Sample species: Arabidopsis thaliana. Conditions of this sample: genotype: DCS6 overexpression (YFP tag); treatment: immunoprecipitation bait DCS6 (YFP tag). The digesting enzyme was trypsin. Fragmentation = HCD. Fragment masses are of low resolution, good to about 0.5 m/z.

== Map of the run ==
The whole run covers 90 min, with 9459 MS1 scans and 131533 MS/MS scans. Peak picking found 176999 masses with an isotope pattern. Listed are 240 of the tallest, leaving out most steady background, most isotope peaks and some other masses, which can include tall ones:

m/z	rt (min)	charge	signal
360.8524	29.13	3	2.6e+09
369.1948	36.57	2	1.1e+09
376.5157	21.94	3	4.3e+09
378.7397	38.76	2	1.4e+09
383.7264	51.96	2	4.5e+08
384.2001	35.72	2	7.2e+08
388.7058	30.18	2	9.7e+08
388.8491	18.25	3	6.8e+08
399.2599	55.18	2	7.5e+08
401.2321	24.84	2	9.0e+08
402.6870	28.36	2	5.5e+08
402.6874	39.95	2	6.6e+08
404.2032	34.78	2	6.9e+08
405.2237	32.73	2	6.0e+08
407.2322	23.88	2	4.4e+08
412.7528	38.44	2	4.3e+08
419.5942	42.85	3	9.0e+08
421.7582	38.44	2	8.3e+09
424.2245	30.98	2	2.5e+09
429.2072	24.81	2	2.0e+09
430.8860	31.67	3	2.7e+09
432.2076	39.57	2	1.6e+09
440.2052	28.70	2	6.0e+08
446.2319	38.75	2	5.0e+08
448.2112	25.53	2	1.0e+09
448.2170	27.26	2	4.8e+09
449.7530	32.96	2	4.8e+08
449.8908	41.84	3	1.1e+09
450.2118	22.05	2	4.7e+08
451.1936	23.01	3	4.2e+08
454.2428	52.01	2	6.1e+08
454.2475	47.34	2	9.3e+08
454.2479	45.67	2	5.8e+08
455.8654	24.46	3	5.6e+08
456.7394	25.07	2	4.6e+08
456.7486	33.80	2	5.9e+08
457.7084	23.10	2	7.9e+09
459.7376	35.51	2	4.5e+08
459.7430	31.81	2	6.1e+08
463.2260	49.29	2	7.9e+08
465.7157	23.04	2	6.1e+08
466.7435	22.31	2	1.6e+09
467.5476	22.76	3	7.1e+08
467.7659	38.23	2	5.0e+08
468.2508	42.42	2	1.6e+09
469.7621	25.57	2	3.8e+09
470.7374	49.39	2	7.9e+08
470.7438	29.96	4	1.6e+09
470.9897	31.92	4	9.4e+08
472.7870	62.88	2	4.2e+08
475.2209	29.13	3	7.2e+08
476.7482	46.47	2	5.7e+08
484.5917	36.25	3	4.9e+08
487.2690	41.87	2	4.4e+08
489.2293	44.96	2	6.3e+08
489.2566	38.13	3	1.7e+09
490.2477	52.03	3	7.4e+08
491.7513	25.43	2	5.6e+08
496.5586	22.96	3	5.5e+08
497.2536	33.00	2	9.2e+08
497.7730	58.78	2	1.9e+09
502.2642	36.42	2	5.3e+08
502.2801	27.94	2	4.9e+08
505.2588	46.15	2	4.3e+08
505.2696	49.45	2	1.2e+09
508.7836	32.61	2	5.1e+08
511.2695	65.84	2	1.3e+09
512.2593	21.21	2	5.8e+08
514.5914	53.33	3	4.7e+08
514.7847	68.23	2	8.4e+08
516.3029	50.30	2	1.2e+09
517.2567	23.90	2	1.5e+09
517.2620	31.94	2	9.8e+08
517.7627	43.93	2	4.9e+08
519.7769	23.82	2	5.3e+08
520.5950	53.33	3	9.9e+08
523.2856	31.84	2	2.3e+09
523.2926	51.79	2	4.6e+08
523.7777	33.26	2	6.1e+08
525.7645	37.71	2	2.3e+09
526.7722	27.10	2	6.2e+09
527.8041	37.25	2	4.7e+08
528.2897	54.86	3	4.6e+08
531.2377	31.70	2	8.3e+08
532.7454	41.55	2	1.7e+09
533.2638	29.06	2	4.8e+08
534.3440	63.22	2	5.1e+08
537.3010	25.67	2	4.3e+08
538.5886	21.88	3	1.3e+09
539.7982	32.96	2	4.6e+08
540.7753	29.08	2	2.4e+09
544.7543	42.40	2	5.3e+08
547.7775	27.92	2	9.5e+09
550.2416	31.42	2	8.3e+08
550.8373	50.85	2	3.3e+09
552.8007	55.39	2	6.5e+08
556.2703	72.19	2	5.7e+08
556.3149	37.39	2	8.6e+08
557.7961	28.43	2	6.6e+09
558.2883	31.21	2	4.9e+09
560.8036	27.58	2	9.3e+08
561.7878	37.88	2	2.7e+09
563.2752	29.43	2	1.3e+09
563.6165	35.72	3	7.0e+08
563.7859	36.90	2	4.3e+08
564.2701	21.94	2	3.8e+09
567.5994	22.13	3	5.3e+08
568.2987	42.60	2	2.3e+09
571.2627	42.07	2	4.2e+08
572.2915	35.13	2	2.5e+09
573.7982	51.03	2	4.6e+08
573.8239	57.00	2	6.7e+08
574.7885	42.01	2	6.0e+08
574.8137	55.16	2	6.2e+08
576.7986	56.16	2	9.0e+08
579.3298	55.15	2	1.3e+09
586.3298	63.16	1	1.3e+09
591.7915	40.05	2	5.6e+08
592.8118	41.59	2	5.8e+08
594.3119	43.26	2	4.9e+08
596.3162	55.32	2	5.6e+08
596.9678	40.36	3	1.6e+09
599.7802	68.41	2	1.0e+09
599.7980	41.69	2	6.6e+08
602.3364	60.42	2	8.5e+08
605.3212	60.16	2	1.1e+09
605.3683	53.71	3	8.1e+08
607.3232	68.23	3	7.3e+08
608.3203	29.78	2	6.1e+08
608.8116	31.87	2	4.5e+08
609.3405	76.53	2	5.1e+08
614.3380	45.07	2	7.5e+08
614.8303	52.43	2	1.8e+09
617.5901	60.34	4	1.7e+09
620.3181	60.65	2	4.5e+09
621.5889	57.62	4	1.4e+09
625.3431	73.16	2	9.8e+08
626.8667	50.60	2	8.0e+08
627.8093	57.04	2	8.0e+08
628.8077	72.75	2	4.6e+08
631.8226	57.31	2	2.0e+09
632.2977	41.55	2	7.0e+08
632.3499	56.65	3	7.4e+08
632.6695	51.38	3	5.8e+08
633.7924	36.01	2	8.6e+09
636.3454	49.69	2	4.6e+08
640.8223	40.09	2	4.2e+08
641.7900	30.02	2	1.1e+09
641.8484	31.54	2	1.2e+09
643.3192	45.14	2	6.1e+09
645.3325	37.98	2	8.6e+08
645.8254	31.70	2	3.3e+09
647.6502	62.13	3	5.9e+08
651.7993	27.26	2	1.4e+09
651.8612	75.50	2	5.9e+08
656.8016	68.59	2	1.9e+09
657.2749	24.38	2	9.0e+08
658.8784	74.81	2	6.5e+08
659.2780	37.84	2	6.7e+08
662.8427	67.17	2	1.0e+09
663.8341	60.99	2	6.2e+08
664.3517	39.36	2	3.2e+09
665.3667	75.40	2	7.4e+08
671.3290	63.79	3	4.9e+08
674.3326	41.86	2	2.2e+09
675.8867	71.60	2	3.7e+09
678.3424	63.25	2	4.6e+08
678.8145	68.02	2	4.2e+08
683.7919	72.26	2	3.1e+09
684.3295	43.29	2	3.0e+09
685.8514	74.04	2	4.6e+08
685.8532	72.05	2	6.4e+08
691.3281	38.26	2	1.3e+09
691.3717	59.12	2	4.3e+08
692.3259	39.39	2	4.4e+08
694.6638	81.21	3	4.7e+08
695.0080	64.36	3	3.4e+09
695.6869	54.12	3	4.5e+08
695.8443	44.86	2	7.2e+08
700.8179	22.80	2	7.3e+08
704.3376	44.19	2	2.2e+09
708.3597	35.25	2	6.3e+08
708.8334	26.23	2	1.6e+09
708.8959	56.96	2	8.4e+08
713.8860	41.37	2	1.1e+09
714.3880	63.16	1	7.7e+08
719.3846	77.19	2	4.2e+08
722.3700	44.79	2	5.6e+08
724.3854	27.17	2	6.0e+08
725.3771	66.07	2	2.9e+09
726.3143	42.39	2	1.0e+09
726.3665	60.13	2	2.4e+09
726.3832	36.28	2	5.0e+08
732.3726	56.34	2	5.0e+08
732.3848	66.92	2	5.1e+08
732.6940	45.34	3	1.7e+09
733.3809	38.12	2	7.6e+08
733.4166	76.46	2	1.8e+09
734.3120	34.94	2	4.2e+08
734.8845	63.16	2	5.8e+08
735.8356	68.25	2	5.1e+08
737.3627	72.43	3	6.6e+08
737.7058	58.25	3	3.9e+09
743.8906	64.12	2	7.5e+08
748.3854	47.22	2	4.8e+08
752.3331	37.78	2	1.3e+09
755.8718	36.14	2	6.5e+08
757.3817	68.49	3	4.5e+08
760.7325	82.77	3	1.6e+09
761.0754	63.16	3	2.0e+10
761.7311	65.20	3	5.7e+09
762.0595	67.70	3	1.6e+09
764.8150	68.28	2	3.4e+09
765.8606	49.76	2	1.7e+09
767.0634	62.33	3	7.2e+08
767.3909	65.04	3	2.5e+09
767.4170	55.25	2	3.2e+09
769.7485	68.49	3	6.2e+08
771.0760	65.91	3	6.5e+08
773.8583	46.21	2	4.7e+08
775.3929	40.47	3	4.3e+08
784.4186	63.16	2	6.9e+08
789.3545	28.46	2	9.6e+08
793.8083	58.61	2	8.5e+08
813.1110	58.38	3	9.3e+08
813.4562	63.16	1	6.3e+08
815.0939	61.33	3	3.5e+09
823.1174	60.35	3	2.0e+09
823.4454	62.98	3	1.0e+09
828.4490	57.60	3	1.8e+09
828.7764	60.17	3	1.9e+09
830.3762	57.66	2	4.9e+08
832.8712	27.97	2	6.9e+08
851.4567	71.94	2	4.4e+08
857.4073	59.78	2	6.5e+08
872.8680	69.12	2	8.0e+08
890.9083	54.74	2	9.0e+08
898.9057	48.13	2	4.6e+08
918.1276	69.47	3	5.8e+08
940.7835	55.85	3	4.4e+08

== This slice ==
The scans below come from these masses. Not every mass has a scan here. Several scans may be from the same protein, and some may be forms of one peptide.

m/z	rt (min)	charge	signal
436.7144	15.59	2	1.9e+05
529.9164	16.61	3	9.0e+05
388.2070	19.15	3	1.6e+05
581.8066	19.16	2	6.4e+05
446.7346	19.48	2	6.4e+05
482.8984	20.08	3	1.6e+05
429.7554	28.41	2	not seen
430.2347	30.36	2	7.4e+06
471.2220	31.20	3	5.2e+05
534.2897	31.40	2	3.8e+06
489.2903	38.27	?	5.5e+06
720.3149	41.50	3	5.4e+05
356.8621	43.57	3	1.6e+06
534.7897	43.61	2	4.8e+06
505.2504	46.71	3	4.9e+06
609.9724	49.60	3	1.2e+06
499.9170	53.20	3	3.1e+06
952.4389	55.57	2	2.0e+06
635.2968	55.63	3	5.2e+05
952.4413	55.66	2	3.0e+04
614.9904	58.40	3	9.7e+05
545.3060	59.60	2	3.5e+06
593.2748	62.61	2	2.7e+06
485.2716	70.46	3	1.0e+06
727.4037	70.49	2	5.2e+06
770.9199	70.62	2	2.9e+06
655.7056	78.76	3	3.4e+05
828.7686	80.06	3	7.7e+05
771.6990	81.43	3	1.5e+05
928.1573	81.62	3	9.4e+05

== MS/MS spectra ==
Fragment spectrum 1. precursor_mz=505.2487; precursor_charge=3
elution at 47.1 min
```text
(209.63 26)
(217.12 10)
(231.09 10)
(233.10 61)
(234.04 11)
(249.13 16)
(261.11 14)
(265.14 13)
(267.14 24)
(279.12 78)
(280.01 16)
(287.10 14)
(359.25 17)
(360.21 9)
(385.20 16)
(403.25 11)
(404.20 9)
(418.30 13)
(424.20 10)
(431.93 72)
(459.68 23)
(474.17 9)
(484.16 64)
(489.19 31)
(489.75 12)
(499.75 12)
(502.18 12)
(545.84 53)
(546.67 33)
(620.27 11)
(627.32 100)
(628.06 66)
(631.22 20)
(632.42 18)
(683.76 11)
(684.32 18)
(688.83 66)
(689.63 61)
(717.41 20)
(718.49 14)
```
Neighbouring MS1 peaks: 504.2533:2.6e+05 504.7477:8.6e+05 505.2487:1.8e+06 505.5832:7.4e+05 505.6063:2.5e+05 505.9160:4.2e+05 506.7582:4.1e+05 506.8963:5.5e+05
Call: M[Oxidation]LYLDTLDDSRR
How sure: 99%
From: ATP-dependent Clp protease proteolytic subunit-related protein 2, chloroplastic (CLPR2, Q9XJ36)
Interpreted peaks: {"209.63": "y3²⁺", "233.10": "a2", "261.11": "b2", "418.30": "y3", "424.20": "b3", "431.93": "y7²⁺", "489.19": "y8²⁺", "545.84": "y9²⁺", "627.32": "y10²⁺", "684.32": "y11²⁺"}

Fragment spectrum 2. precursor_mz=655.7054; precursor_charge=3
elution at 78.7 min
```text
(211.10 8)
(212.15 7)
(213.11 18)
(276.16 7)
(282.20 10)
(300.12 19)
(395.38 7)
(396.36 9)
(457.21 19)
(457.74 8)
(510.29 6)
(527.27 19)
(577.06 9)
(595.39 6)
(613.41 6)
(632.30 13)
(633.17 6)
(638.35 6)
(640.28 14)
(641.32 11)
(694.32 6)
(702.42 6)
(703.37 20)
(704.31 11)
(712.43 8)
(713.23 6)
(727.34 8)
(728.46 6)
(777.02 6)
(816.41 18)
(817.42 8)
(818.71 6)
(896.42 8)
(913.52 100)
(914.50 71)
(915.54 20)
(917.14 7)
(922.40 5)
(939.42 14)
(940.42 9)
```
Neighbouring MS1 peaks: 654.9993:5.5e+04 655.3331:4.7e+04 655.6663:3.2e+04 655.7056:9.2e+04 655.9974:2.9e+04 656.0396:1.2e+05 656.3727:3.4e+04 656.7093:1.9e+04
Call: IVSLPDSLNIPLANLETR
How sure: 99%
From: Adenylyltransferase and sulfurtransferase MOCS3 (MOCS3, Q9ZNW0)
Interpreted peaks: {"213.11": "b2", "276.16": "y2", "282.20": "b3-H2O", "300.12": "b3", "457.21": "y8²⁺", "510.29": "b5", "527.27": "b10²⁺", "632.30": "y5", "633.17": "y5 13C", "694.32": "b7-H2O", "703.37": "y6", "704.31": "y6 13C", "712.43": "b7", "777.02": "y14²⁺", "816.41": "y7", "817.42": "y7 13C", "913.52": "y8", "914.50": "y8 13C", "939.42": "b9", "940.42": "b9 13C"}

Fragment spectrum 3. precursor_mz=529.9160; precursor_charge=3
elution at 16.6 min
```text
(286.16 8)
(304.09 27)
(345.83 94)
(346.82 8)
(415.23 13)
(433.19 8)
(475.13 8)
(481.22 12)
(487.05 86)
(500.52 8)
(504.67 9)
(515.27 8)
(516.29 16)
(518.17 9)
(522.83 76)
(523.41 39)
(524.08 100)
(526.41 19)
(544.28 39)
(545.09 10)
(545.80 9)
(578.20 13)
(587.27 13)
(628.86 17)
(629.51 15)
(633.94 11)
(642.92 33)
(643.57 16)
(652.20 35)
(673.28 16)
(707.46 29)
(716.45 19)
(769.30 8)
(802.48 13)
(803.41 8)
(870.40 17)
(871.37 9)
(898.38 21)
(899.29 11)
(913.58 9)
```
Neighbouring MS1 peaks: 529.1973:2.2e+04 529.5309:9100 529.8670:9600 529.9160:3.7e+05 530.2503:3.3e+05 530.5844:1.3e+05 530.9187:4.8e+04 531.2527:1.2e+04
Call: EREEPQETREER
How sure: 99%
From: SNW/SKI-interacting protein (SKIP, O80653)
Interpreted peaks: {"304.09": "y2", "345.83": "y5²⁺", "415.23": "b3", "433.19": "y3", "487.05": "y11³⁺", "500.52": "b8²⁺", "516.29": "a4", "522.83": "y8²⁺", "524.08": "prec-H2O³⁺", "544.28": "b4", "545.09": "b4 13C", "578.20": "b9²⁺ or y9-H2O²⁺", "587.27": "y9²⁺", "633.94": "b10-H2O²⁺", "642.92": "b10²⁺", "652.20": "y10²⁺", "673.28": "y5-NH3", "707.46": "b11²⁺", "769.30": "b6", "898.38": "b7", "899.29": "b7 13C"}

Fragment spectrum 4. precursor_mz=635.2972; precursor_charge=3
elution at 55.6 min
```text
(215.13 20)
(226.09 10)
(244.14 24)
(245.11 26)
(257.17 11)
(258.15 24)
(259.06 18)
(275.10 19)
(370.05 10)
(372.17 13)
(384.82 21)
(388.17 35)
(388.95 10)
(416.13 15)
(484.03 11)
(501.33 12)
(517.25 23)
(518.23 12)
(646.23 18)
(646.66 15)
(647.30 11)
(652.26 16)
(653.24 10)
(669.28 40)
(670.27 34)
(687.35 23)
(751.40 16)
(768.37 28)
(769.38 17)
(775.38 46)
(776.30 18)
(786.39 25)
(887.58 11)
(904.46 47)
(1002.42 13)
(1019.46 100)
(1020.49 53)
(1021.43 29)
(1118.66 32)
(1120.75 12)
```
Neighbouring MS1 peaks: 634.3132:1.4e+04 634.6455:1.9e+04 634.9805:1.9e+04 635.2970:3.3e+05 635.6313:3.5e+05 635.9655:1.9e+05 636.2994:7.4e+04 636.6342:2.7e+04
Call: NEGDLGTVVDEEEELQK
How sure: 99%
From: SNW/SKI-interacting protein (SKIP, O80653)
Interpreted peaks: {"226.09": "b2-H2O", "244.14": "b2", "257.17": "y2-H2O", "258.15": "y2-NH3", "275.10": "y2", "384.82": "b8-H2O²⁺", "388.17": "y3", "416.13": "b4", "517.25": "y4", "646.23": "y5", "669.28": "b7-H2O", "687.35": "b7", "768.37": "b8-H2O", "769.38": "b8-H2O 13C", "775.38": "y6", "776.30": "y6 13C", "786.39": "b8", "904.46": "y7", "1002.42": "y8-NH3", "1019.46": "y8", "1020.49": "y8 13C", "1118.66": "y9"}

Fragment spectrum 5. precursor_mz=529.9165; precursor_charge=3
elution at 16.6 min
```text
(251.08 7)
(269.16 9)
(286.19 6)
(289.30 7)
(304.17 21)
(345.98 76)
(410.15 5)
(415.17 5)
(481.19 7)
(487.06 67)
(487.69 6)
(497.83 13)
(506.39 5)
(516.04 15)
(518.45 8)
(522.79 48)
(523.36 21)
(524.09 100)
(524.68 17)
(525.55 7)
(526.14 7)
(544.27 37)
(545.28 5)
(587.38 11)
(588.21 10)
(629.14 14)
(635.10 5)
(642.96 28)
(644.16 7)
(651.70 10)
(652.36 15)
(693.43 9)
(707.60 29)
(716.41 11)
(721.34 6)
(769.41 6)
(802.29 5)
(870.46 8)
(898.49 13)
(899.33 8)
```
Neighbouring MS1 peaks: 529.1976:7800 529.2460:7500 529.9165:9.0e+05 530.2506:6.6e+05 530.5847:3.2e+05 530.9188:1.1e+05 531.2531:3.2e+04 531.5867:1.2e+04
The same precursor as scan 3 and at about the same time. Shared peaks include scan 3's b7, b11²⁺, y2, y5²⁺, y8²⁺, y9²⁺, y10²⁺ and y11³⁺.
Call: EREEPQETREER
How sure: 99%
From: SNW/SKI-interacting protein (SKIP, O80653)
Interpreted peaks: {"269.16": "b2-NH3", "304.17": "y2", "345.98": "y5²⁺", "410.15": "y6²⁺", "487.06": "y11³⁺", "522.79": "y8²⁺", "524.09": "prec-H2O³⁺", "526.14": "b4-H2O", "544.27": "b4", "545.28": "b4 13C", "587.38": "y9²⁺", "642.96": "b10²⁺ or y10-H2O²⁺", "651.70": "y10²⁺", "707.60": "b11²⁺", "769.41": "b6", "898.49": "b7", "899.33": "b7 13C"}

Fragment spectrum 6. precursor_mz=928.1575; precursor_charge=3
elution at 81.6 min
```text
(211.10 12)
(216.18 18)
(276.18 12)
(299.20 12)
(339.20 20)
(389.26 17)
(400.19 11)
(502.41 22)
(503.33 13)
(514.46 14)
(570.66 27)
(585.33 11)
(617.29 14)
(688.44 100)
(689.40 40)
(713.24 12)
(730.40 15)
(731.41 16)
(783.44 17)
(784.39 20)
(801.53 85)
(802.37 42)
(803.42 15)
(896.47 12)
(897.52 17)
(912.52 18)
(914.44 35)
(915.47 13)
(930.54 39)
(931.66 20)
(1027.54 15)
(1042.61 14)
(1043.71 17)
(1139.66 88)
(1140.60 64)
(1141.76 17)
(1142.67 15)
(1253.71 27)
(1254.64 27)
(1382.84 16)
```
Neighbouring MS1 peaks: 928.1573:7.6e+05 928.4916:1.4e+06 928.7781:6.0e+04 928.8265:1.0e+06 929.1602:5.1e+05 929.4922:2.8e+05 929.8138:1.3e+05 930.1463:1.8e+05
Call: AINTDSQALLQSSAENPLQIGELLTR
How sure: 99%
From: Cell division protein FtsZ homolog 1, chloroplastic (FTSZ1, Q42545)
Interpreted peaks: {"276.18": "y2", "299.20": "b3", "389.26": "y3", "400.19": "b4", "502.41": "y4", "514.46": "b10²⁺", "570.66": "y10²⁺", "585.33": "b6-NH3", "688.44": "y6", "689.40": "y6 13C", "713.24": "b7-NH3", "730.40": "b7", "783.44": "b8-H2O", "784.39": "b8-NH3 or y7-NH3", "801.53": "y7", "802.37": "y7 13C", "896.47": "b9-H2O", "897.52": "b9-NH3", "912.52": "y8-NH3", "914.44": "b9", "915.47": "b9 13C", "1027.54": "b10", "1042.61": "y9", "1139.66": "y10", "1140.60": "y10 13C", "1253.71": "y11", "1254.64": "y11 13C", "1382.84": "y12"}

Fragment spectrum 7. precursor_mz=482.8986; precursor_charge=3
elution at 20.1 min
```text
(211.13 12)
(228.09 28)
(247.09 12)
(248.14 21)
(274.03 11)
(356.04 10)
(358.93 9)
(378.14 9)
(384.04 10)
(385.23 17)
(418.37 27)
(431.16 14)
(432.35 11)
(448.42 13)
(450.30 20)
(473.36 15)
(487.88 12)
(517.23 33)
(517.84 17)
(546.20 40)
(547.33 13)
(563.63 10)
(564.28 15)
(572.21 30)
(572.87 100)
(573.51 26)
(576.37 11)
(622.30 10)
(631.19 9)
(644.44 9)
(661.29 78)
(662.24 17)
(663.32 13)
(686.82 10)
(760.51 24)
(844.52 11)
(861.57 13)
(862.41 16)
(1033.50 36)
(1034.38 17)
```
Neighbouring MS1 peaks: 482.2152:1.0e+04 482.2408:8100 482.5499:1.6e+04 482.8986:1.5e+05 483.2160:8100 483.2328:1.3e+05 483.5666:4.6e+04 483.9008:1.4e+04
Call: GEVQGDTVDKQDR
How sure: 99%
From: Rho-N domain-containing protein 1, chloroplastic (RHON1, Q94K75)
Interpreted peaks: {"418.37": "y3", "431.16": "y7²⁺", "517.23": "y9²⁺", "546.20": "y4", "547.33": "y4 13C", "631.19": "y11²⁺", "644.44": "y5-NH3", "661.29": "y5", "662.24": "y5 13C", "760.51": "y6", "861.57": "y7", "1033.50": "y9", "1034.38": "y9 13C"}

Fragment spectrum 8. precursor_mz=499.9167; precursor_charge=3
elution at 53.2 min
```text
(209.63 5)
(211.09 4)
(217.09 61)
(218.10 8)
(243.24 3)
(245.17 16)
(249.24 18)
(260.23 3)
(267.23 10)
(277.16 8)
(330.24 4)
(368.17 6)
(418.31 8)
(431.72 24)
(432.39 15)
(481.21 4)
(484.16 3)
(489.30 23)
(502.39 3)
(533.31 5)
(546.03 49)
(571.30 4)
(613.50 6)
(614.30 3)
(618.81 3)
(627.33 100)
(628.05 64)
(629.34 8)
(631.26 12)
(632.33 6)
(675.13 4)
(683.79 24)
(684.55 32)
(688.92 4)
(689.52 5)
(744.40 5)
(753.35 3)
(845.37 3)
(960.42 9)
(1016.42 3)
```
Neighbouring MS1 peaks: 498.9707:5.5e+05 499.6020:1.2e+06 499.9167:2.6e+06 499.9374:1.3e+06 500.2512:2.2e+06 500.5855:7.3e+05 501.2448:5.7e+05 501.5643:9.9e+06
Relative to scan 1, this peptide measures about 16.00 Da lighter. Shared peaks include that scan's y3, y3²⁺, y7²⁺, y8²⁺, y9²⁺ and y10²⁺. Moved by the same mass: that scan's b2 to 245.17.
Call: MLYLDTLDDSRR
How sure: 99%
From: ATP-dependent Clp protease proteolytic subunit-related protein 2, chloroplastic (CLPR2, Q9XJ36)
Interpreted peaks: {"209.63": "y3²⁺", "217.09": "a2", "245.17": "b2", "267.23": "y4²⁺", "418.31": "y3", "431.72": "y7²⁺", "489.30": "y8²⁺", "533.31": "y4", "546.03": "y9²⁺", "627.33": "y10²⁺", "631.26": "y5-NH3", "632.33": "y5-NH3 13C", "683.79": "y11²⁺", "744.40": "y6-NH3", "960.42": "y8-NH3"}

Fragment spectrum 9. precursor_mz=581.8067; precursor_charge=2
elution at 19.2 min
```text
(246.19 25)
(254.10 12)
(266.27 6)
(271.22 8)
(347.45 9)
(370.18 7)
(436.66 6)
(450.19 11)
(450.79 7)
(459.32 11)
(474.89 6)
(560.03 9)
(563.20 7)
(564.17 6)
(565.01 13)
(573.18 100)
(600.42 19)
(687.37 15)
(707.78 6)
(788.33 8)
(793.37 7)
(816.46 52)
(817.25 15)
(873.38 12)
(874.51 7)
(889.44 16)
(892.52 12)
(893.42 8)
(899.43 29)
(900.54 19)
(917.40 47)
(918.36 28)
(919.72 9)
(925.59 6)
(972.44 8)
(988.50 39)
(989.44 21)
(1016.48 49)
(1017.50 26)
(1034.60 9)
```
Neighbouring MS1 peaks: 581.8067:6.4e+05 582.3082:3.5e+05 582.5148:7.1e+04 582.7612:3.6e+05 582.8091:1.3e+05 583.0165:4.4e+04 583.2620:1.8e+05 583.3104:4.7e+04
Call: NRVTESETVK
How sure: 99%
From: SNW/SKI-interacting protein (SKIP, O80653)
Interpreted peaks: {"246.19": "y2", "254.10": "b2-NH3", "271.22": "b2", "370.18": "b3", "459.32": "y4-NH3 or b8²⁺", "563.20": "y5", "573.18": "prec-H2O²⁺", "600.42": "b5", "687.37": "b6", "788.33": "a7", "793.37": "y7", "816.46": "b7", "889.44": "a8", "892.52": "y8", "893.42": "y8 13C", "899.43": "b8-H2O", "900.54": "b8-H2O 13C", "917.40": "b8", "918.36": "b8 13C", "988.50": "a9", "1016.48": "b9", "1017.50": "b9 13C"}

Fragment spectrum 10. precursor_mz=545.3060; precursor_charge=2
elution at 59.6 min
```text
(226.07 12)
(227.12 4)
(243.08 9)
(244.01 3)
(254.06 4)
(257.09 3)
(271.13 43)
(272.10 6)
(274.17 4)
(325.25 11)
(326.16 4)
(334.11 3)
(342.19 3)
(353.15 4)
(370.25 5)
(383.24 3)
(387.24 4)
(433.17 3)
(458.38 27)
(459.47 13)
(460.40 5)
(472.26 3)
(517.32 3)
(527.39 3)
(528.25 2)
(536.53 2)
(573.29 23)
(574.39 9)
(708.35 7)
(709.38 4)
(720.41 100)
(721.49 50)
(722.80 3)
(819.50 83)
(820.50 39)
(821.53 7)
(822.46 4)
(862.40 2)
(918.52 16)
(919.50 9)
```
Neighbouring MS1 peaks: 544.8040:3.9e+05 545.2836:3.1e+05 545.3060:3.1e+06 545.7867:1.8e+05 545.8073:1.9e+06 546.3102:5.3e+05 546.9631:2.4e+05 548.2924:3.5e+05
Call: GNVVFDAIVR
How sure: 99%
From: SNW/SKI-interacting protein (SKIP, O80653)
Interpreted peaks: {"243.08": "a3", "254.06": "b3-NH3", "257.09": "y2-NH3", "271.13": "b3", "274.17": "y2", "342.19": "a4", "353.15": "b4-NH3", "387.24": "y3", "458.38": "y4", "517.32": "b5", "573.29": "y5", "574.39": "y5 13C", "720.41": "y6", "721.49": "y6 13C", "819.50": "y7", "820.50": "y7 13C", "918.52": "y8", "919.50": "y8 13C"}

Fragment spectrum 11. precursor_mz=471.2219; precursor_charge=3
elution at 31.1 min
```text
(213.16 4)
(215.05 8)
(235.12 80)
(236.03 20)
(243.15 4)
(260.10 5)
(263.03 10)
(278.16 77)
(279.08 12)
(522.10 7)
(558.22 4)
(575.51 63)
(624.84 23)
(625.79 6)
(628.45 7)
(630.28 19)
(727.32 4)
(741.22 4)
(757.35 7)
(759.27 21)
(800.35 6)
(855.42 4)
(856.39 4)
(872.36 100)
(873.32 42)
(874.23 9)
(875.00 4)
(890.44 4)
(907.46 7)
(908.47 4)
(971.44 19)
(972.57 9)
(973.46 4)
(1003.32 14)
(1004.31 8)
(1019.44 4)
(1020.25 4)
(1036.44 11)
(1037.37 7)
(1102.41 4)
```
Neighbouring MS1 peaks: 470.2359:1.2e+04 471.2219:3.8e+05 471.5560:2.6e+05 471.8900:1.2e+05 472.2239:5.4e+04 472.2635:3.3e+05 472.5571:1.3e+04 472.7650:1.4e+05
Call: YVLENRDEDMK
How sure: 99%
From: Asparagine--tRNA ligase, cytoplasmic 2 (SYNC2, Q9SW95)
Interpreted peaks: {"235.12": "a2", "260.10": "y2-H2O", "263.03": "b2", "278.16": "y2", "522.10": "y4", "575.51": "y9²⁺", "757.35": "b6-H2O", "872.36": "b7-H2O", "873.32": "b7-H2O 13C", "890.44": "b7", "907.46": "y7", "908.47": "y7 13C", "1019.44": "b8", "1036.44": "y8", "1037.37": "y8 13C"}

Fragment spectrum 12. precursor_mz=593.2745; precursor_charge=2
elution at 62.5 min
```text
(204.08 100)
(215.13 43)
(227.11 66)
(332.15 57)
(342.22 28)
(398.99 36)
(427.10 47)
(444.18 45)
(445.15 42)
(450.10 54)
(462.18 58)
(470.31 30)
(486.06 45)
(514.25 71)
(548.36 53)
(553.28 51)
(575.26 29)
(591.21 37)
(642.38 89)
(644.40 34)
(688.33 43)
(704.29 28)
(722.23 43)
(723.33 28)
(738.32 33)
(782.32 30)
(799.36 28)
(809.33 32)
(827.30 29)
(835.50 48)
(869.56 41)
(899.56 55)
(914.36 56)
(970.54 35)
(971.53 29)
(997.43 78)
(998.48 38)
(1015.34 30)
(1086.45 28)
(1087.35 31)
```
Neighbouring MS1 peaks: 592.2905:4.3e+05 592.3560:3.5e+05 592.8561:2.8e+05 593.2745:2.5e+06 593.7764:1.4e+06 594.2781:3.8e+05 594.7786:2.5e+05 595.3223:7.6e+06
Call: LISGDSDFFAN
How sure: 60%
From: T-complex protein 1 subunit alpha (CCT1, P28769), if the peptide is right
Interpreted peaks: {"204.08": "y2", "227.11": "b2", "688.33": "b7", "835.50": "b8"}

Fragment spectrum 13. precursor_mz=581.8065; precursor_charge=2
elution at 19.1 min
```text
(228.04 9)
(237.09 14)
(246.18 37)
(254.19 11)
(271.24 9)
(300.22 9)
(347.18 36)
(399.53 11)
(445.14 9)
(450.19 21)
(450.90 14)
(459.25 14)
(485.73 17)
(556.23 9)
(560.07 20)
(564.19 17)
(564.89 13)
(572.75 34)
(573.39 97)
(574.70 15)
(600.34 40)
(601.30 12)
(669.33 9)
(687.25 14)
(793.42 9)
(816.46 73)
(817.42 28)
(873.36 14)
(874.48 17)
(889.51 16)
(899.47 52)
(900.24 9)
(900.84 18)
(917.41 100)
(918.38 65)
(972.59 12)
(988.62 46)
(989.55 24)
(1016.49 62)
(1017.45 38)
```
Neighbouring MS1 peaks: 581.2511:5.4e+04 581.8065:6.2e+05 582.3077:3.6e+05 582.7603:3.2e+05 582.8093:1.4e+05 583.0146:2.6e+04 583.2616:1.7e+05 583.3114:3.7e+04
The same precursor as scan 9 and at about the same time. The peaks in common include that scan's b2, b5, b6, b7, b8, b9, y2 and y7.
Call: NRVTESETVK
How sure: 99%
From: SNW/SKI-interacting protein (SKIP, O80653)
Interpreted peaks: {"246.18": "y2", "254.19": "b2-NH3", "271.24": "b2", "347.18": "y3", "459.25": "y4-NH3 or b8²⁺", "572.75": "prec-H2O²⁺", "600.34": "b5", "601.30": "b5 13C", "669.33": "b6-H2O", "687.25": "b6", "793.42": "y7", "816.46": "b7", "817.42": "b7 13C", "874.48": "y8-H2O", "899.47": "b8-H2O", "917.41": "b8", "918.38": "b8 13C", "1016.49": "b9", "1017.45": "b9 13C"}

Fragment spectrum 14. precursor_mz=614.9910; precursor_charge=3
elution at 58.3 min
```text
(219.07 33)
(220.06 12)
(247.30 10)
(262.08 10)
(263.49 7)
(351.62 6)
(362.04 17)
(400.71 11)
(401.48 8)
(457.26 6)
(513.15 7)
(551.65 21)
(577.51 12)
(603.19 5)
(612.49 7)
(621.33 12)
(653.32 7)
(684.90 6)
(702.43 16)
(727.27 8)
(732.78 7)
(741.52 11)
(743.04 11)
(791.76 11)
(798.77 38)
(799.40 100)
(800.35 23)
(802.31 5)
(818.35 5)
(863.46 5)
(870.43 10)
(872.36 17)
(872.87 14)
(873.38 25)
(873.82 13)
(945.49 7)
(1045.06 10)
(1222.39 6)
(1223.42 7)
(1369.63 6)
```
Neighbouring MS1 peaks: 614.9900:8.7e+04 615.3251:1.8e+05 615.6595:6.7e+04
Call: VFDLNRLDAPPTEIDK
How sure: 99%
From: Serine-threonine kinase receptor-associated protein (At3g15610, A0A384KUR2)
Interpreted peaks: {"219.07": "a2", "247.30": "b2", "262.08": "y2", "351.62": "y6²⁺", "362.04": "b3", "684.90": "y12²⁺", "702.43": "y6", "727.27": "b6-H2O", "741.52": "y13²⁺", "791.76": "b14²⁺", "798.77": "y14²⁺", "799.40": "y7", "800.35": "y7 13C", "863.46": "y15-H2O²⁺", "870.43": "y8", "872.36": "y15²⁺"}

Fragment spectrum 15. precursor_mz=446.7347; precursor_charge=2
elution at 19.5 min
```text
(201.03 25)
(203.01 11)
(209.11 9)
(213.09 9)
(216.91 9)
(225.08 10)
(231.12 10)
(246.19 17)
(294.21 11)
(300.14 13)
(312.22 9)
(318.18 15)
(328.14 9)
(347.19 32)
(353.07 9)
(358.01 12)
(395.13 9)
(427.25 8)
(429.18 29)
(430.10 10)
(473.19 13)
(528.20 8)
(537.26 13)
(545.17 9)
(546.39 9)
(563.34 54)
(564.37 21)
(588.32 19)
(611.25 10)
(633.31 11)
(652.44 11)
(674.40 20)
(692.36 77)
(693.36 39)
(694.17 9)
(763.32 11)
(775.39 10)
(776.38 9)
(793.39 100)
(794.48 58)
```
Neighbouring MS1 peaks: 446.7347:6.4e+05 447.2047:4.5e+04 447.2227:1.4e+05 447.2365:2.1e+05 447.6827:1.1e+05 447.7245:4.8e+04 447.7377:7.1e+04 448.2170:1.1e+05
Compared with scan 13, this peptide measures about 270.14 Da lighter. The peaks in common include that scan's y2, y3 and y7.
Call: VTESETVK
How sure: 99%
From: SNW/SKI-interacting protein (SKIP, O80653)
Interpreted peaks: {"201.03": "b2", "246.19": "y2", "312.22": "b3-H2O", "347.19": "y3", "528.20": "b5-H2O", "563.34": "y5", "564.37": "y5 13C", "692.36": "y6", "693.36": "y6 13C", "775.39": "y7-H2O", "793.39": "y7", "794.48": "y7 13C"}

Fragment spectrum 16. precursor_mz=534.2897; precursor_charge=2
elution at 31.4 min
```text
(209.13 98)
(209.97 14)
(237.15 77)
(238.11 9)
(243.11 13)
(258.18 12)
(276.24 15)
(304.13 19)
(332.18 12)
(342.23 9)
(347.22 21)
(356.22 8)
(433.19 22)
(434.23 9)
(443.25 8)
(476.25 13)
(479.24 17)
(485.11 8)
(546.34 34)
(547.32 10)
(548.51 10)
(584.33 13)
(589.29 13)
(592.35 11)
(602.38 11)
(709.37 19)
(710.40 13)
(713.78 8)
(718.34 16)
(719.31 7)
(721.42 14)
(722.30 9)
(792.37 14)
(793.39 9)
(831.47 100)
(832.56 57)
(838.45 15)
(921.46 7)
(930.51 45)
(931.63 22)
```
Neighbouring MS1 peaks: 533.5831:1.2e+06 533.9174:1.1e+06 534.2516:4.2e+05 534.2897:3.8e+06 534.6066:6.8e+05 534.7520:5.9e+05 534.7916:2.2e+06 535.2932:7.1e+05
Call: HVIELEAEK
How sure: 99%
From: Asparagine--tRNA ligase, cytoplasmic 2 (SYNC2, Q9SW95)
Interpreted peaks: {"209.13": "a2", "237.15": "b2", "258.18": "y2-H2O", "276.24": "y2", "332.18": "b3-H2O", "347.22": "y3", "476.25": "y4", "479.24": "b4", "589.29": "y5", "592.35": "b5", "718.34": "y6", "719.31": "y6 13C", "721.42": "b6", "792.37": "b7", "793.39": "b7 13C", "831.47": "y7", "832.56": "y7 13C", "921.46": "b8", "930.51": "y8", "931.63": "y8 13C"}

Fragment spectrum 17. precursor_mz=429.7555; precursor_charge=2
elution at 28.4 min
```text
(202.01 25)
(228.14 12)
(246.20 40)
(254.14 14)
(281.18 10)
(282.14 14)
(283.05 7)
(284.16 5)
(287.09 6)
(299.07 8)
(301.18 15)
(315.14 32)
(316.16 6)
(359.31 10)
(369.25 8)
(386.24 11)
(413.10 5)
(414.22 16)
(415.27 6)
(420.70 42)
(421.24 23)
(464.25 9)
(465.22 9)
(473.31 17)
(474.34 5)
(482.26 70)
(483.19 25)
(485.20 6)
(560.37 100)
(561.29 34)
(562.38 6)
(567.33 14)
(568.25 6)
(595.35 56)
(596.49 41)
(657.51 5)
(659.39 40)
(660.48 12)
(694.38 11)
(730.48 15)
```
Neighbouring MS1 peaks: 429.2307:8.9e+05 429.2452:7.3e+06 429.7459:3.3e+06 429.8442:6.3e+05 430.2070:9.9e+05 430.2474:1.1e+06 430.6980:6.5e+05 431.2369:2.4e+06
Call: QAVSNIVK
How sure: 99%
From: T-complex protein 1 subunit alpha (CCT1, P28769)
Interpreted peaks: {"246.20": "y2", "281.18": "b3-H2O", "282.14": "b3-NH3", "299.07": "b3", "359.31": "y3", "369.25": "b4-NH3", "386.24": "b4", "420.70": "prec-H2O²⁺", "473.31": "y4", "474.34": "y4 13C", "482.26": "b5-H2O", "483.19": "b5-H2O 13C", "560.37": "y5", "561.29": "y5 13C", "595.35": "b6-H2O", "659.39": "y6", "660.48": "y6 13C", "694.38": "b7-H2O", "730.48": "y7"}

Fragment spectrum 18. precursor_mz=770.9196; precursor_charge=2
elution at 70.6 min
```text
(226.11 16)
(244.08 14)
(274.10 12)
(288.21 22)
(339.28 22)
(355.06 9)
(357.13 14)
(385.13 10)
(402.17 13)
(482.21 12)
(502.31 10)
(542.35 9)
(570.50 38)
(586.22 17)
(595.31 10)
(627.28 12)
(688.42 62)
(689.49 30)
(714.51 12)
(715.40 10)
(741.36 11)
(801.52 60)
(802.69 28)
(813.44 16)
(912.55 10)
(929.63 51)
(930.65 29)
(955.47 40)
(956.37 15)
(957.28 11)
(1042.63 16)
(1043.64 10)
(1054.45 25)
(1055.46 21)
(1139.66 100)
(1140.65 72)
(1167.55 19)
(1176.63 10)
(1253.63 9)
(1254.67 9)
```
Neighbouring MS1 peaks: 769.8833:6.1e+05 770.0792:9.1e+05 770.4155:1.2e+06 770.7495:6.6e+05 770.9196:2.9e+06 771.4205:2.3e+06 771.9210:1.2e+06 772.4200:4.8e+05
Against scan 6, this peptide measures about 1241.63 Da lighter. Recurring here: scan 6's y4, y6, y7, y9, y10, y10²⁺ and y11.
Call: SAENPLQIGELLTR
How sure: 99%
From: Cell division protein FtsZ homolog 1, chloroplastic (FTSZ1, Q42545)
Interpreted peaks: {"288.21": "b3", "385.13": "b4-NH3", "402.17": "b4", "482.21": "b5-NH3", "502.31": "y4", "570.50": "y10²⁺", "595.31": "b6-NH3", "688.42": "y6", "689.49": "y6 13C", "801.52": "y7", "802.69": "y7 13C", "912.55": "y8-NH3", "929.63": "y8", "930.65": "y8 13C", "1042.63": "y9", "1043.64": "y9 13C", "1139.66": "y10", "1140.65": "y10 13C", "1253.63": "y11"}

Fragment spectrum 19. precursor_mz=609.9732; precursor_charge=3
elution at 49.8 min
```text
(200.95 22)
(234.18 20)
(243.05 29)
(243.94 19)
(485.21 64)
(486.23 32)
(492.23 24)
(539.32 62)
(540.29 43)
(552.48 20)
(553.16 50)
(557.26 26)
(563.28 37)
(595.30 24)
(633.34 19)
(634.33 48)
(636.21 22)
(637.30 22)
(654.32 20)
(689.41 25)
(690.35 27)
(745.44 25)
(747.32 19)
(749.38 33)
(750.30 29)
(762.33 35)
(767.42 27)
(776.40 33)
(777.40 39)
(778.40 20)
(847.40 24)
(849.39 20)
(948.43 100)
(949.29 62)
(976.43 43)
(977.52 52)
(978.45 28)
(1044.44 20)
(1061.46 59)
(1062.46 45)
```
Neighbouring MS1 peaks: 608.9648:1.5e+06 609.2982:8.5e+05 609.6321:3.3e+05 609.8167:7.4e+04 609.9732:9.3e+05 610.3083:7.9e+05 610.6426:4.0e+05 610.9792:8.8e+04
Call: GLGTGGNPLLGEQAAEESK
How sure: 99%
From: Cell division protein FtsZ homolog 1, chloroplastic (FTSZ1, Q42545)
Interpreted peaks: {"234.18": "y2", "492.23": "y4", "557.26": "b7", "563.28": "y5", "633.34": "b14²⁺", "634.33": "y6", "636.21": "y12²⁺ or b8-H2O", "637.30": "b8-NH3", "654.32": "b8", "745.44": "y7-NH3", "749.38": "b9-H2O", "762.33": "y7", "767.42": "b9", "948.43": "y9", "949.29": "y9 13C", "1044.44": "y10-NH3", "1061.46": "y10", "1062.46": "y10 13C"}

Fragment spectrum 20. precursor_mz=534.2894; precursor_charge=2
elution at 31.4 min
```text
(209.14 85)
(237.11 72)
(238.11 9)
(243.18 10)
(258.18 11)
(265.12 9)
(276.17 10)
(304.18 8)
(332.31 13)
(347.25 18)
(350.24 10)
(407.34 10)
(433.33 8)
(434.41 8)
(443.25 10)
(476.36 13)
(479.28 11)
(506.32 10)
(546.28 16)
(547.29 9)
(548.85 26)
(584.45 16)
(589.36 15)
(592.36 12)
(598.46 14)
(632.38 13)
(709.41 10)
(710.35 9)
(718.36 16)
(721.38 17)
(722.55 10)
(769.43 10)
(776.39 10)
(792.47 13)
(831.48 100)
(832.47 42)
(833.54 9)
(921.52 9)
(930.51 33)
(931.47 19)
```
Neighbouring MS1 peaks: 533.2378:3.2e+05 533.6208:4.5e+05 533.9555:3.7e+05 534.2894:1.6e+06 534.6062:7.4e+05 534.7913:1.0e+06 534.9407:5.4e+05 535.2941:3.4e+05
The same precursor as scan 16 and at about the same time. Shared peaks include that scan's b8, y2, y3, y4, y5, y6, y7 and y8.
Call: HVIELEAEK
How sure: 99%
From: Asparagine--tRNA ligase, cytoplasmic 2 (SYNC2, Q9SW95)
Interpreted peaks: {"209.14": "a2", "237.11": "b2", "258.18": "y2-H2O", "276.17": "y2", "332.31": "b3-H2O", "347.25": "y3", "350.24": "b3", "476.36": "y4", "479.28": "b4", "589.36": "y5", "592.36": "b5", "718.36": "y6", "721.38": "b6", "722.55": "b6 13C", "792.47": "b7", "831.48": "y7", "832.47": "y7 13C", "921.52": "b8", "930.51": "y8", "931.47": "y8 13C"}

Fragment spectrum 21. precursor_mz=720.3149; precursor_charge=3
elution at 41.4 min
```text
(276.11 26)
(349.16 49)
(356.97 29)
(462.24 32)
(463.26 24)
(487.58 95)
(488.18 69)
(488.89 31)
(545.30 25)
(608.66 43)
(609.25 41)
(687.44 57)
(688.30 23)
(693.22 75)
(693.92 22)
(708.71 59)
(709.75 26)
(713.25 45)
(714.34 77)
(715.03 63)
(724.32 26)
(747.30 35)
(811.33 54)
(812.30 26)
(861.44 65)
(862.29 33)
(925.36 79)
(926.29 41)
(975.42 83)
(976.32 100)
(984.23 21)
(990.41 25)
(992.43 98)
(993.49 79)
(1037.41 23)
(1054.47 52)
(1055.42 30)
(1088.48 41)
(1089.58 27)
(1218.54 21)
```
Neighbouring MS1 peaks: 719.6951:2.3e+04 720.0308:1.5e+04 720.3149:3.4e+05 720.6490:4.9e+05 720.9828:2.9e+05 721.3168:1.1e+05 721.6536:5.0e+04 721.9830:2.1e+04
Call: QSGGREDFDIENSDM[Oxidation]LSSR
How sure: 99%
From: Rho-N domain-containing protein 1, chloroplastic (RHON1, Q94K75)
Interpreted peaks: {"349.16": "y3", "462.24": "y4", "609.25": "y5", "713.25": "b7-NH3", "714.34": "prec-H2O³⁺", "724.32": "y6", "811.33": "y7", "812.30": "y7 13C", "925.36": "y8", "926.29": "y8 13C", "984.23": "b18-H2O²⁺ or b18-NH3²⁺", "992.43": "b9", "1037.41": "y9-NH3", "1054.47": "y9", "1055.42": "y9 13C"}

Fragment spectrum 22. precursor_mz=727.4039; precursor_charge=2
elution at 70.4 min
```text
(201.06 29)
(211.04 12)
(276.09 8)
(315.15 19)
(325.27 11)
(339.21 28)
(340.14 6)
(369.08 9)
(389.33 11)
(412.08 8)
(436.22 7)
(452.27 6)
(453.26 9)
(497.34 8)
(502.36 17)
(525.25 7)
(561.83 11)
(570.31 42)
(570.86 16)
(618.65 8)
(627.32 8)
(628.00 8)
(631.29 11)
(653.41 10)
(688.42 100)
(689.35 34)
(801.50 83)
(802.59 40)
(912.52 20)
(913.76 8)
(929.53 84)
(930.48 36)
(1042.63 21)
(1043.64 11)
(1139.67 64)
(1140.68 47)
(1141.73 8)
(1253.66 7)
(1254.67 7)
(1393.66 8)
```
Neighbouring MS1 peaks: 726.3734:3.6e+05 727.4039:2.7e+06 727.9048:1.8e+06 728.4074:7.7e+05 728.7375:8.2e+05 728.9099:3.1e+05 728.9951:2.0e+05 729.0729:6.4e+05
Relative to scan 18, this peptide measures about 87.03 Da lighter. Shared peaks include scan 18's y4, y6, y7, y8, y9, y10, y10²⁺ and y11. Shifted by that mass: scan 18's b3 to 201.06 (b2 here), b4 to 315.15 (b3 here).
Call: AENPLQIGELLTR
How sure: 99%
From: Cell division protein FtsZ homolog 1, chloroplastic (FTSZ1, Q42545)
Interpreted peaks: {"201.06": "b2", "276.09": "y2", "315.15": "b3", "389.33": "y3", "412.08": "b4", "497.34": "a5", "502.36": "y4", "525.25": "b5", "570.31": "y10²⁺", "618.65": "y11-H2O²⁺", "627.32": "y11²⁺", "631.29": "y5", "653.41": "b6", "688.42": "y6", "689.35": "y6 13C", "801.50": "y7", "802.59": "y7 13C", "912.52": "y8-NH3", "929.53": "y8", "930.48": "y8 13C", "1042.63": "y9", "1043.64": "y9 13C", "1139.67": "y10", "1140.68": "y10 13C", "1253.66": "y11"}

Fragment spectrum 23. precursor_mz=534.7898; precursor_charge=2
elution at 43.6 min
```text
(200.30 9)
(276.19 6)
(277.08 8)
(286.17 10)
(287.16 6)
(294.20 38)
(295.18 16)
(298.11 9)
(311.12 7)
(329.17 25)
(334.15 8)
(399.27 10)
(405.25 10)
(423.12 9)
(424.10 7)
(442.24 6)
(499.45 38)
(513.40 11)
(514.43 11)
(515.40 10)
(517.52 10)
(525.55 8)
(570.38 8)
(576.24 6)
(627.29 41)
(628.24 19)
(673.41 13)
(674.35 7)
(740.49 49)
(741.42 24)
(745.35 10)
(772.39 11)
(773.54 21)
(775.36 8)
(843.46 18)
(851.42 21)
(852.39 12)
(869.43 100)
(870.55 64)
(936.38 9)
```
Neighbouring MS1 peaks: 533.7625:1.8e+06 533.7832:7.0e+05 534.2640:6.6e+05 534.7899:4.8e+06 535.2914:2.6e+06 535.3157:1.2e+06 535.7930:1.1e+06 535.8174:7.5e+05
Call: AKELGFEFK
How sure: 99%
From: Epimerase family protein SDR39U1 homolog, chloroplastic (GC1, Q9SJU9)
Interpreted peaks: {"200.30": "b2", "276.19": "y2-H2O", "294.20": "y2", "311.12": "b3-H2O", "329.17": "b3", "405.25": "y3-H2O", "423.12": "y3", "442.24": "b4", "499.45": "y8²⁺ or b5", "570.38": "y4", "627.29": "y5", "628.24": "y5 13C", "740.49": "y6", "741.42": "y6 13C", "775.36": "b7", "851.42": "y7-H2O", "869.43": "y7", "870.55": "y7 13C"}

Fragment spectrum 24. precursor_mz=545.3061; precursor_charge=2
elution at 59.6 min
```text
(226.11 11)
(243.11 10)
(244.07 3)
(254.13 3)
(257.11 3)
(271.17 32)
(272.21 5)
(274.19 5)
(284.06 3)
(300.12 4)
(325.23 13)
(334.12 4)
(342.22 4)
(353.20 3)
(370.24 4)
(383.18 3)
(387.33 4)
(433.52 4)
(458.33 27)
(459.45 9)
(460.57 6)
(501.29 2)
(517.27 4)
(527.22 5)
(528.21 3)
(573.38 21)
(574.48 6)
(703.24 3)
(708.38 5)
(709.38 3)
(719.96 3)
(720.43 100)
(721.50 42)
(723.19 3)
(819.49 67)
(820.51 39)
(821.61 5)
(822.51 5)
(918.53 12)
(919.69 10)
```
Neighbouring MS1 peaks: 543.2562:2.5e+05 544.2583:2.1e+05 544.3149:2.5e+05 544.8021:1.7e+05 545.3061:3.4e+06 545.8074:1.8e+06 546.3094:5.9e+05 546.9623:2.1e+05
Same precursor as scan 10 and at about the same time. The peaks in common include scan 10's b5, y2, y3, y4, y5, y6, y7 and y8.
Call: GNVVFDAIVR
How sure: 99%
From: SNW/SKI-interacting protein (SKIP, O80653)
Interpreted peaks: {"243.11": "a3", "254.13": "b3-NH3", "257.11": "y2-NH3", "271.17": "b3", "274.19": "y2", "342.22": "a4", "353.20": "b4-NH3", "387.33": "y3", "458.33": "y4", "459.45": "y4 13C", "517.27": "b5", "573.38": "y5", "574.48": "y5 13C", "720.43": "y6", "721.50": "y6 13C", "819.49": "y7", "820.51": "y7 13C", "918.53": "y8"}

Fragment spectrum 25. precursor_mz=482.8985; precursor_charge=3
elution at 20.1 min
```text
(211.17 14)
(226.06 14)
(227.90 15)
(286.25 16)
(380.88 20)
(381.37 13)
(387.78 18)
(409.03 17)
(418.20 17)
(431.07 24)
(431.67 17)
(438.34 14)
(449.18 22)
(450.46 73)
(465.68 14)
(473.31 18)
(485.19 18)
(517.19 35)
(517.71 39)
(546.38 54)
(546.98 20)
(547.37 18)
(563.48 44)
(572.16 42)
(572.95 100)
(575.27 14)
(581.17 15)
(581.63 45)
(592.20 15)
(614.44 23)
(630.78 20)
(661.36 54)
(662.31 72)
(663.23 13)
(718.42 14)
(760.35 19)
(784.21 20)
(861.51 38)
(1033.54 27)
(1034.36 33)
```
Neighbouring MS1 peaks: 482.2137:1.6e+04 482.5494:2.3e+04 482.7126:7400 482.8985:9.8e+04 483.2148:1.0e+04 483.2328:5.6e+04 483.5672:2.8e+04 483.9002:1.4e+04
Same precursor as scan 7 and at about the same time. The peaks in common include scan 7's y4, y5, y6, y7, y7²⁺, y9, y9²⁺ and y11²⁺.
Call: GEVQGDTVDKQDR
How sure: 99%
From: Rho-N domain-containing protein 1, chloroplastic (RHON1, Q94K75)
Interpreted peaks: {"286.25": "b3", "380.88": "y6²⁺", "418.20": "y3", "431.07": "y7²⁺", "517.71": "y9²⁺", "546.38": "y4", "581.63": "y10²⁺", "630.78": "y11²⁺", "661.36": "y5", "760.35": "y6", "861.51": "y7", "1033.54": "y9"}

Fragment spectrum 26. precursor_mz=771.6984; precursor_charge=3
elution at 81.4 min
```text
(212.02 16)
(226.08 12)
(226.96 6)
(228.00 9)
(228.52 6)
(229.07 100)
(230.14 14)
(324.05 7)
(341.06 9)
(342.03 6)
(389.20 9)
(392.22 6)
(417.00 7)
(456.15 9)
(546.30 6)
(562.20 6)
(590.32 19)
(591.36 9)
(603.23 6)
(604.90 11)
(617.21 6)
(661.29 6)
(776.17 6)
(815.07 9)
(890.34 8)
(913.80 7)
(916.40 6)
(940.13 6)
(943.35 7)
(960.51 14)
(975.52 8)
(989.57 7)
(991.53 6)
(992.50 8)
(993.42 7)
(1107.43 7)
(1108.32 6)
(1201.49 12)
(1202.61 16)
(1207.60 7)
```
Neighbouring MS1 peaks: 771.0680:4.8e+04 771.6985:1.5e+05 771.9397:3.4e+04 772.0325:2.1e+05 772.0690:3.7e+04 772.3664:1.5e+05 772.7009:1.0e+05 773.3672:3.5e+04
Call: NPEDFGDGGAFPEIHLPQYPL
How sure: 90%
From: SNW/SKI-interacting protein (SKIP, O80653)
Interpreted peaks: {"212.02": "b2", "229.07": "y2", "324.05": "b3-NH3", "341.06": "b3", "392.22": "y3", "456.15": "b4", "603.23": "b5", "617.21": "y5", "943.35": "b10-NH3", "960.51": "b10", "1107.43": "b11", "1108.32": "b11 13C"}

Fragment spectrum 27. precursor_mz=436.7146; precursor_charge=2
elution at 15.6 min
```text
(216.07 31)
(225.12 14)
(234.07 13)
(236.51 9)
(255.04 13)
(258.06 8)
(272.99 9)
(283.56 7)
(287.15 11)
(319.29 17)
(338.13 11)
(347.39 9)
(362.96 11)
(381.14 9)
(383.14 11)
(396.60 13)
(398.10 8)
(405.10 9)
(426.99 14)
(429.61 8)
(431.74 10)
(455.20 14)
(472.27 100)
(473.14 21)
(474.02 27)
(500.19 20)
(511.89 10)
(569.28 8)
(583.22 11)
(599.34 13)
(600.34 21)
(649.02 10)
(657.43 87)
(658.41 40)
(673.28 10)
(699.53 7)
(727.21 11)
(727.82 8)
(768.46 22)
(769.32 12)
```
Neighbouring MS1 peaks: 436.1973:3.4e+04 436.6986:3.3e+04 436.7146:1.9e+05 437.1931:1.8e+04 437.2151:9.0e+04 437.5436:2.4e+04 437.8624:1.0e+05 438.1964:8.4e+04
Call: NTGQPAER
How sure: 95%
From: ATP-dependent Clp protease proteolytic subunit-related protein 2, chloroplastic (CLPR2, Q9XJ36)
Interpreted peaks: {"216.07": "b2", "255.04": "b3-H2O", "272.99": "b3", "287.15": "y2-NH3", "383.14": "b4-H2O", "455.20": "y4-NH3", "472.27": "y4", "473.14": "y4 13C", "569.28": "b6", "600.34": "y5", "657.43": "y6", "658.41": "y6 13C"}

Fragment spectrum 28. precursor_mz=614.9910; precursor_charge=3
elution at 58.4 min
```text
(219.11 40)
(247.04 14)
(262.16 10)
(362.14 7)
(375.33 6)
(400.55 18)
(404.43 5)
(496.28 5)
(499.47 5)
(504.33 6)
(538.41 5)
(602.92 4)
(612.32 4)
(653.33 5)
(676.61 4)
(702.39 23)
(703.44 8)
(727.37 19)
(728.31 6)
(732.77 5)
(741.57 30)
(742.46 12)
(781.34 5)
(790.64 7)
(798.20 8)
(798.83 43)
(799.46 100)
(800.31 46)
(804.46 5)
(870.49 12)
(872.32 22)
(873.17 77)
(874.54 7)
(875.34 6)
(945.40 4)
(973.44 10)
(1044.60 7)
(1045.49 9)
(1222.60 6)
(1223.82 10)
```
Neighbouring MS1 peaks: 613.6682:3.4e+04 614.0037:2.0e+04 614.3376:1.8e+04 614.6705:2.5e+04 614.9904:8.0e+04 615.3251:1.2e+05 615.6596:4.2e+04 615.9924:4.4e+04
The same precursor as scan 14 and at about the same time. The peaks in common include scan 14's b3, y2, y6, y7, y8, y13²⁺, y14²⁺ and y15²⁺.
Call: VFDLNRLDAPPTEIDK
How sure: 99%
From: Serine-threonine kinase receptor-associated protein (At3g15610, A0A384KUR2)
Interpreted peaks: {"219.11": "a2", "247.04": "b2", "262.16": "y2", "362.14": "b3", "375.33": "y3", "400.55": "y7²⁺", "504.33": "y4", "702.39": "y6", "703.44": "y6 13C", "727.37": "b6-H2O", "741.57": "y13²⁺", "781.34": "y7-H2O", "798.83": "y14²⁺", "799.46": "y7", "800.31": "y7 13C", "870.49": "y8", "872.32": "y15²⁺", "973.44": "b8", "1044.60": "b9"}

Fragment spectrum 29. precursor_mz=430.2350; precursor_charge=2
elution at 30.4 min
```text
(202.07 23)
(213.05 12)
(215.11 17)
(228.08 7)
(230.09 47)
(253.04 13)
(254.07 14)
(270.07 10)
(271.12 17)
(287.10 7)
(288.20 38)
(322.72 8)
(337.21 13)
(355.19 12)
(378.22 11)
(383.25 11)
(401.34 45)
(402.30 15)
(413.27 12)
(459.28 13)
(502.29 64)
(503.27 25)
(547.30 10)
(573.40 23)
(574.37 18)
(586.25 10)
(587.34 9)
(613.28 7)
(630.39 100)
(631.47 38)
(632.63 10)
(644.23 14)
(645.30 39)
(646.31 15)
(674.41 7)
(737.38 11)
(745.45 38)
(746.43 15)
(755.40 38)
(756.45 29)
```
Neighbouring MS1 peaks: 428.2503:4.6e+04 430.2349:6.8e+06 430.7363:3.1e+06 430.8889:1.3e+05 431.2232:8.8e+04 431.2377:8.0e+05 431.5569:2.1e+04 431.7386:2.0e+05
Call: NDGATILR
How sure: 99%
From: T-complex protein 1 subunit alpha (CCT1, P28769)
Interpreted peaks: {"202.07": "a2", "213.05": "b2-NH3", "230.09": "b2", "270.07": "b3-NH3", "287.10": "b3", "288.20": "y2", "383.25": "y3-H2O", "401.34": "y3", "402.30": "y3 13C", "459.28": "b5", "502.29": "y4", "503.27": "y4 13C", "573.40": "y5", "613.28": "y6-NH3", "630.39": "y6", "631.47": "y6 13C", "745.45": "y7", "746.43": "y7 13C"}

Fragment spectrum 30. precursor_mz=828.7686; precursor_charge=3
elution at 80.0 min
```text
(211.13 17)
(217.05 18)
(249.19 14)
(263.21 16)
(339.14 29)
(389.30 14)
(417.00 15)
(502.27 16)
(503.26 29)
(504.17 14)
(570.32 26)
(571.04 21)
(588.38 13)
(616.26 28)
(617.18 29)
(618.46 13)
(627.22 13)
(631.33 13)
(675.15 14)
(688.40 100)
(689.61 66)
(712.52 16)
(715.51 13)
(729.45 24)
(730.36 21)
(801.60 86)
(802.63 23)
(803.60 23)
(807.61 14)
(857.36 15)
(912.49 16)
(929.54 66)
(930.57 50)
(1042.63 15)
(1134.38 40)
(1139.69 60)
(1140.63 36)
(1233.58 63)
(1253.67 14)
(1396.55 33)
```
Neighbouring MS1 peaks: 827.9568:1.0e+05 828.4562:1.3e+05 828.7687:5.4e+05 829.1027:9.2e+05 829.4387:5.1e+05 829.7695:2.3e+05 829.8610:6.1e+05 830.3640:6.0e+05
Against scan 6, this peptide measures about 298.17 Da lighter. Shared peaks include that scan's y3, y4, y6, y7, y9, y10, y10²⁺ and y11. Shifted by that mass: scan 6's b9 to 616.26 (b6 here), b10 to 729.45 (b7 here).
Call: TDSQALLQSSAENPLQIGELLTR
How sure: 99%
From: Cell division protein FtsZ homolog 1, chloroplastic (FTSZ1, Q42545)
Interpreted peaks: {"217.05": "b2", "389.30": "y3", "502.27": "y4", "503.26": "b5", "570.32": "y10²⁺", "588.38": "a6", "616.26": "b6", "618.46": "y11-H2O²⁺", "627.22": "y11²⁺", "631.33": "y5", "688.40": "y6", "729.45": "b7", "801.60": "y7", "802.63": "y7 13C", "857.36": "b8", "912.49": "y8-NH3", "929.54": "y8", "930.57": "y8 13C", "1042.63": "y9", "1134.38": "y21²⁺", "1139.69": "y10", "1140.63": "y10 13C", "1253.67": "y11"}

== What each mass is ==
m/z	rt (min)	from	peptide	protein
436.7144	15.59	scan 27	NTGQPAER	CLPR2
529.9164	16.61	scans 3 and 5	EREEPQETREER	SKIP
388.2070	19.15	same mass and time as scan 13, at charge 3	NRVTESETVK	SKIP
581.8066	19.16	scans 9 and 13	NRVTESETVK	SKIP
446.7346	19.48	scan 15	VTESETVK	SKIP
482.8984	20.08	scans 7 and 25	GEVQGDTVDKQDR	RHON1
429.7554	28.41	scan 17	QAVSNIVK	CCT1
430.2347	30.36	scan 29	NDGATILR	CCT1
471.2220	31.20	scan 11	YVLENRDEDMK	SYNC2
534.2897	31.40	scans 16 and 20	HVIELEAEK	SYNC2
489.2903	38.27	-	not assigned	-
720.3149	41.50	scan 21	QSGGREDFDIENSDM[Oxidation]LSSR	RHON1
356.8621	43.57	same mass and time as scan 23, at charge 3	AKELGFEFK	GC1
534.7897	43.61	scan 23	AKELGFEFK	GC1
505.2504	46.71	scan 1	M[Oxidation]LYLDTLDDSRR	CLPR2
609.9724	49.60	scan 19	GLGTGGNPLLGEQAAEESK	FTSZ1
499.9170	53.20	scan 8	MLYLDTLDDSRR	CLPR2
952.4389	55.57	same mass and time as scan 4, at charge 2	NEGDLGTVVDEEEELQK	SKIP
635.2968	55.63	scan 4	NEGDLGTVVDEEEELQK	SKIP
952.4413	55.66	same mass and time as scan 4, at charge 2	NEGDLGTVVDEEEELQK	SKIP
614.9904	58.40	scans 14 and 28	VFDLNRLDAPPTEIDK	Serine-threonine kinase receptor-associated protein (A0A384KUR2)
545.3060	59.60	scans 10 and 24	GNVVFDAIVR	SKIP
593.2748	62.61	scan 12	LISGDSDFFAN (uncertain)	CCT1, if the peptide is right
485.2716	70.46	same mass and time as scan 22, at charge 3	AENPLQIGELLTR	FTSZ1
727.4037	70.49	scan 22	AENPLQIGELLTR	FTSZ1
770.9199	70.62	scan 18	SAENPLQIGELLTR	FTSZ1
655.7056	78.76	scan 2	IVSLPDSLNIPLANLETR	MOCS3
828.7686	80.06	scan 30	TDSQALLQSSAENPLQIGELLTR	FTSZ1
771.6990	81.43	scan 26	NPEDFGDGGAFPEIHLPQYPL	SKIP
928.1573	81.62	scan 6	AINTDSQALLQSSAENPLQIGELLTR	FTSZ1

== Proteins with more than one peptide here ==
- Scans 1, 8 and 27: 2 peptides of ATP-dependent Clp protease proteolytic subunit-related protein 2, chloroplastic (CLPR2, Q9XJ36). These scans cover residues 118-129 and 227-234 of its 279 residues.
- Scans 3, 4, 5, 9, 10, 13, 15, 24 and 26: 6 peptides of SNW/SKI-interacting protein (SKIP, O80653). These scans cover residues 28-37, 59-79, 102-111, 134-150 and 383-394 of its 613 residues.
- Scans 6, 18, 19, 22 and 30: 5 peptides of Cell division protein FtsZ homolog 1, chloroplastic (FTSZ1, Q42545). These scans cover residues 104-148 of its 433 residues.
- Scans 7, 21 and 25: 2 peptides of Rho-N domain-containing protein 1, chloroplastic (RHON1, Q94K75). These scans cover residues 89-107 and 197-209 of its 401 residues.
- Scans 11, 16 and 20: 2 peptides of Asparagine--tRNA ligase, cytoplasmic 2 (SYNC2, Q9SW95). These scans cover residues 192-200 and 447-457 of its 638 residues.
- Scans 17 and 29: 2 peptides of T-complex protein 1 subunit alpha (CCT1, P28769). These scans cover residues 29-36 and 59-66 of its 545 residues. Scan 12 may belong here too.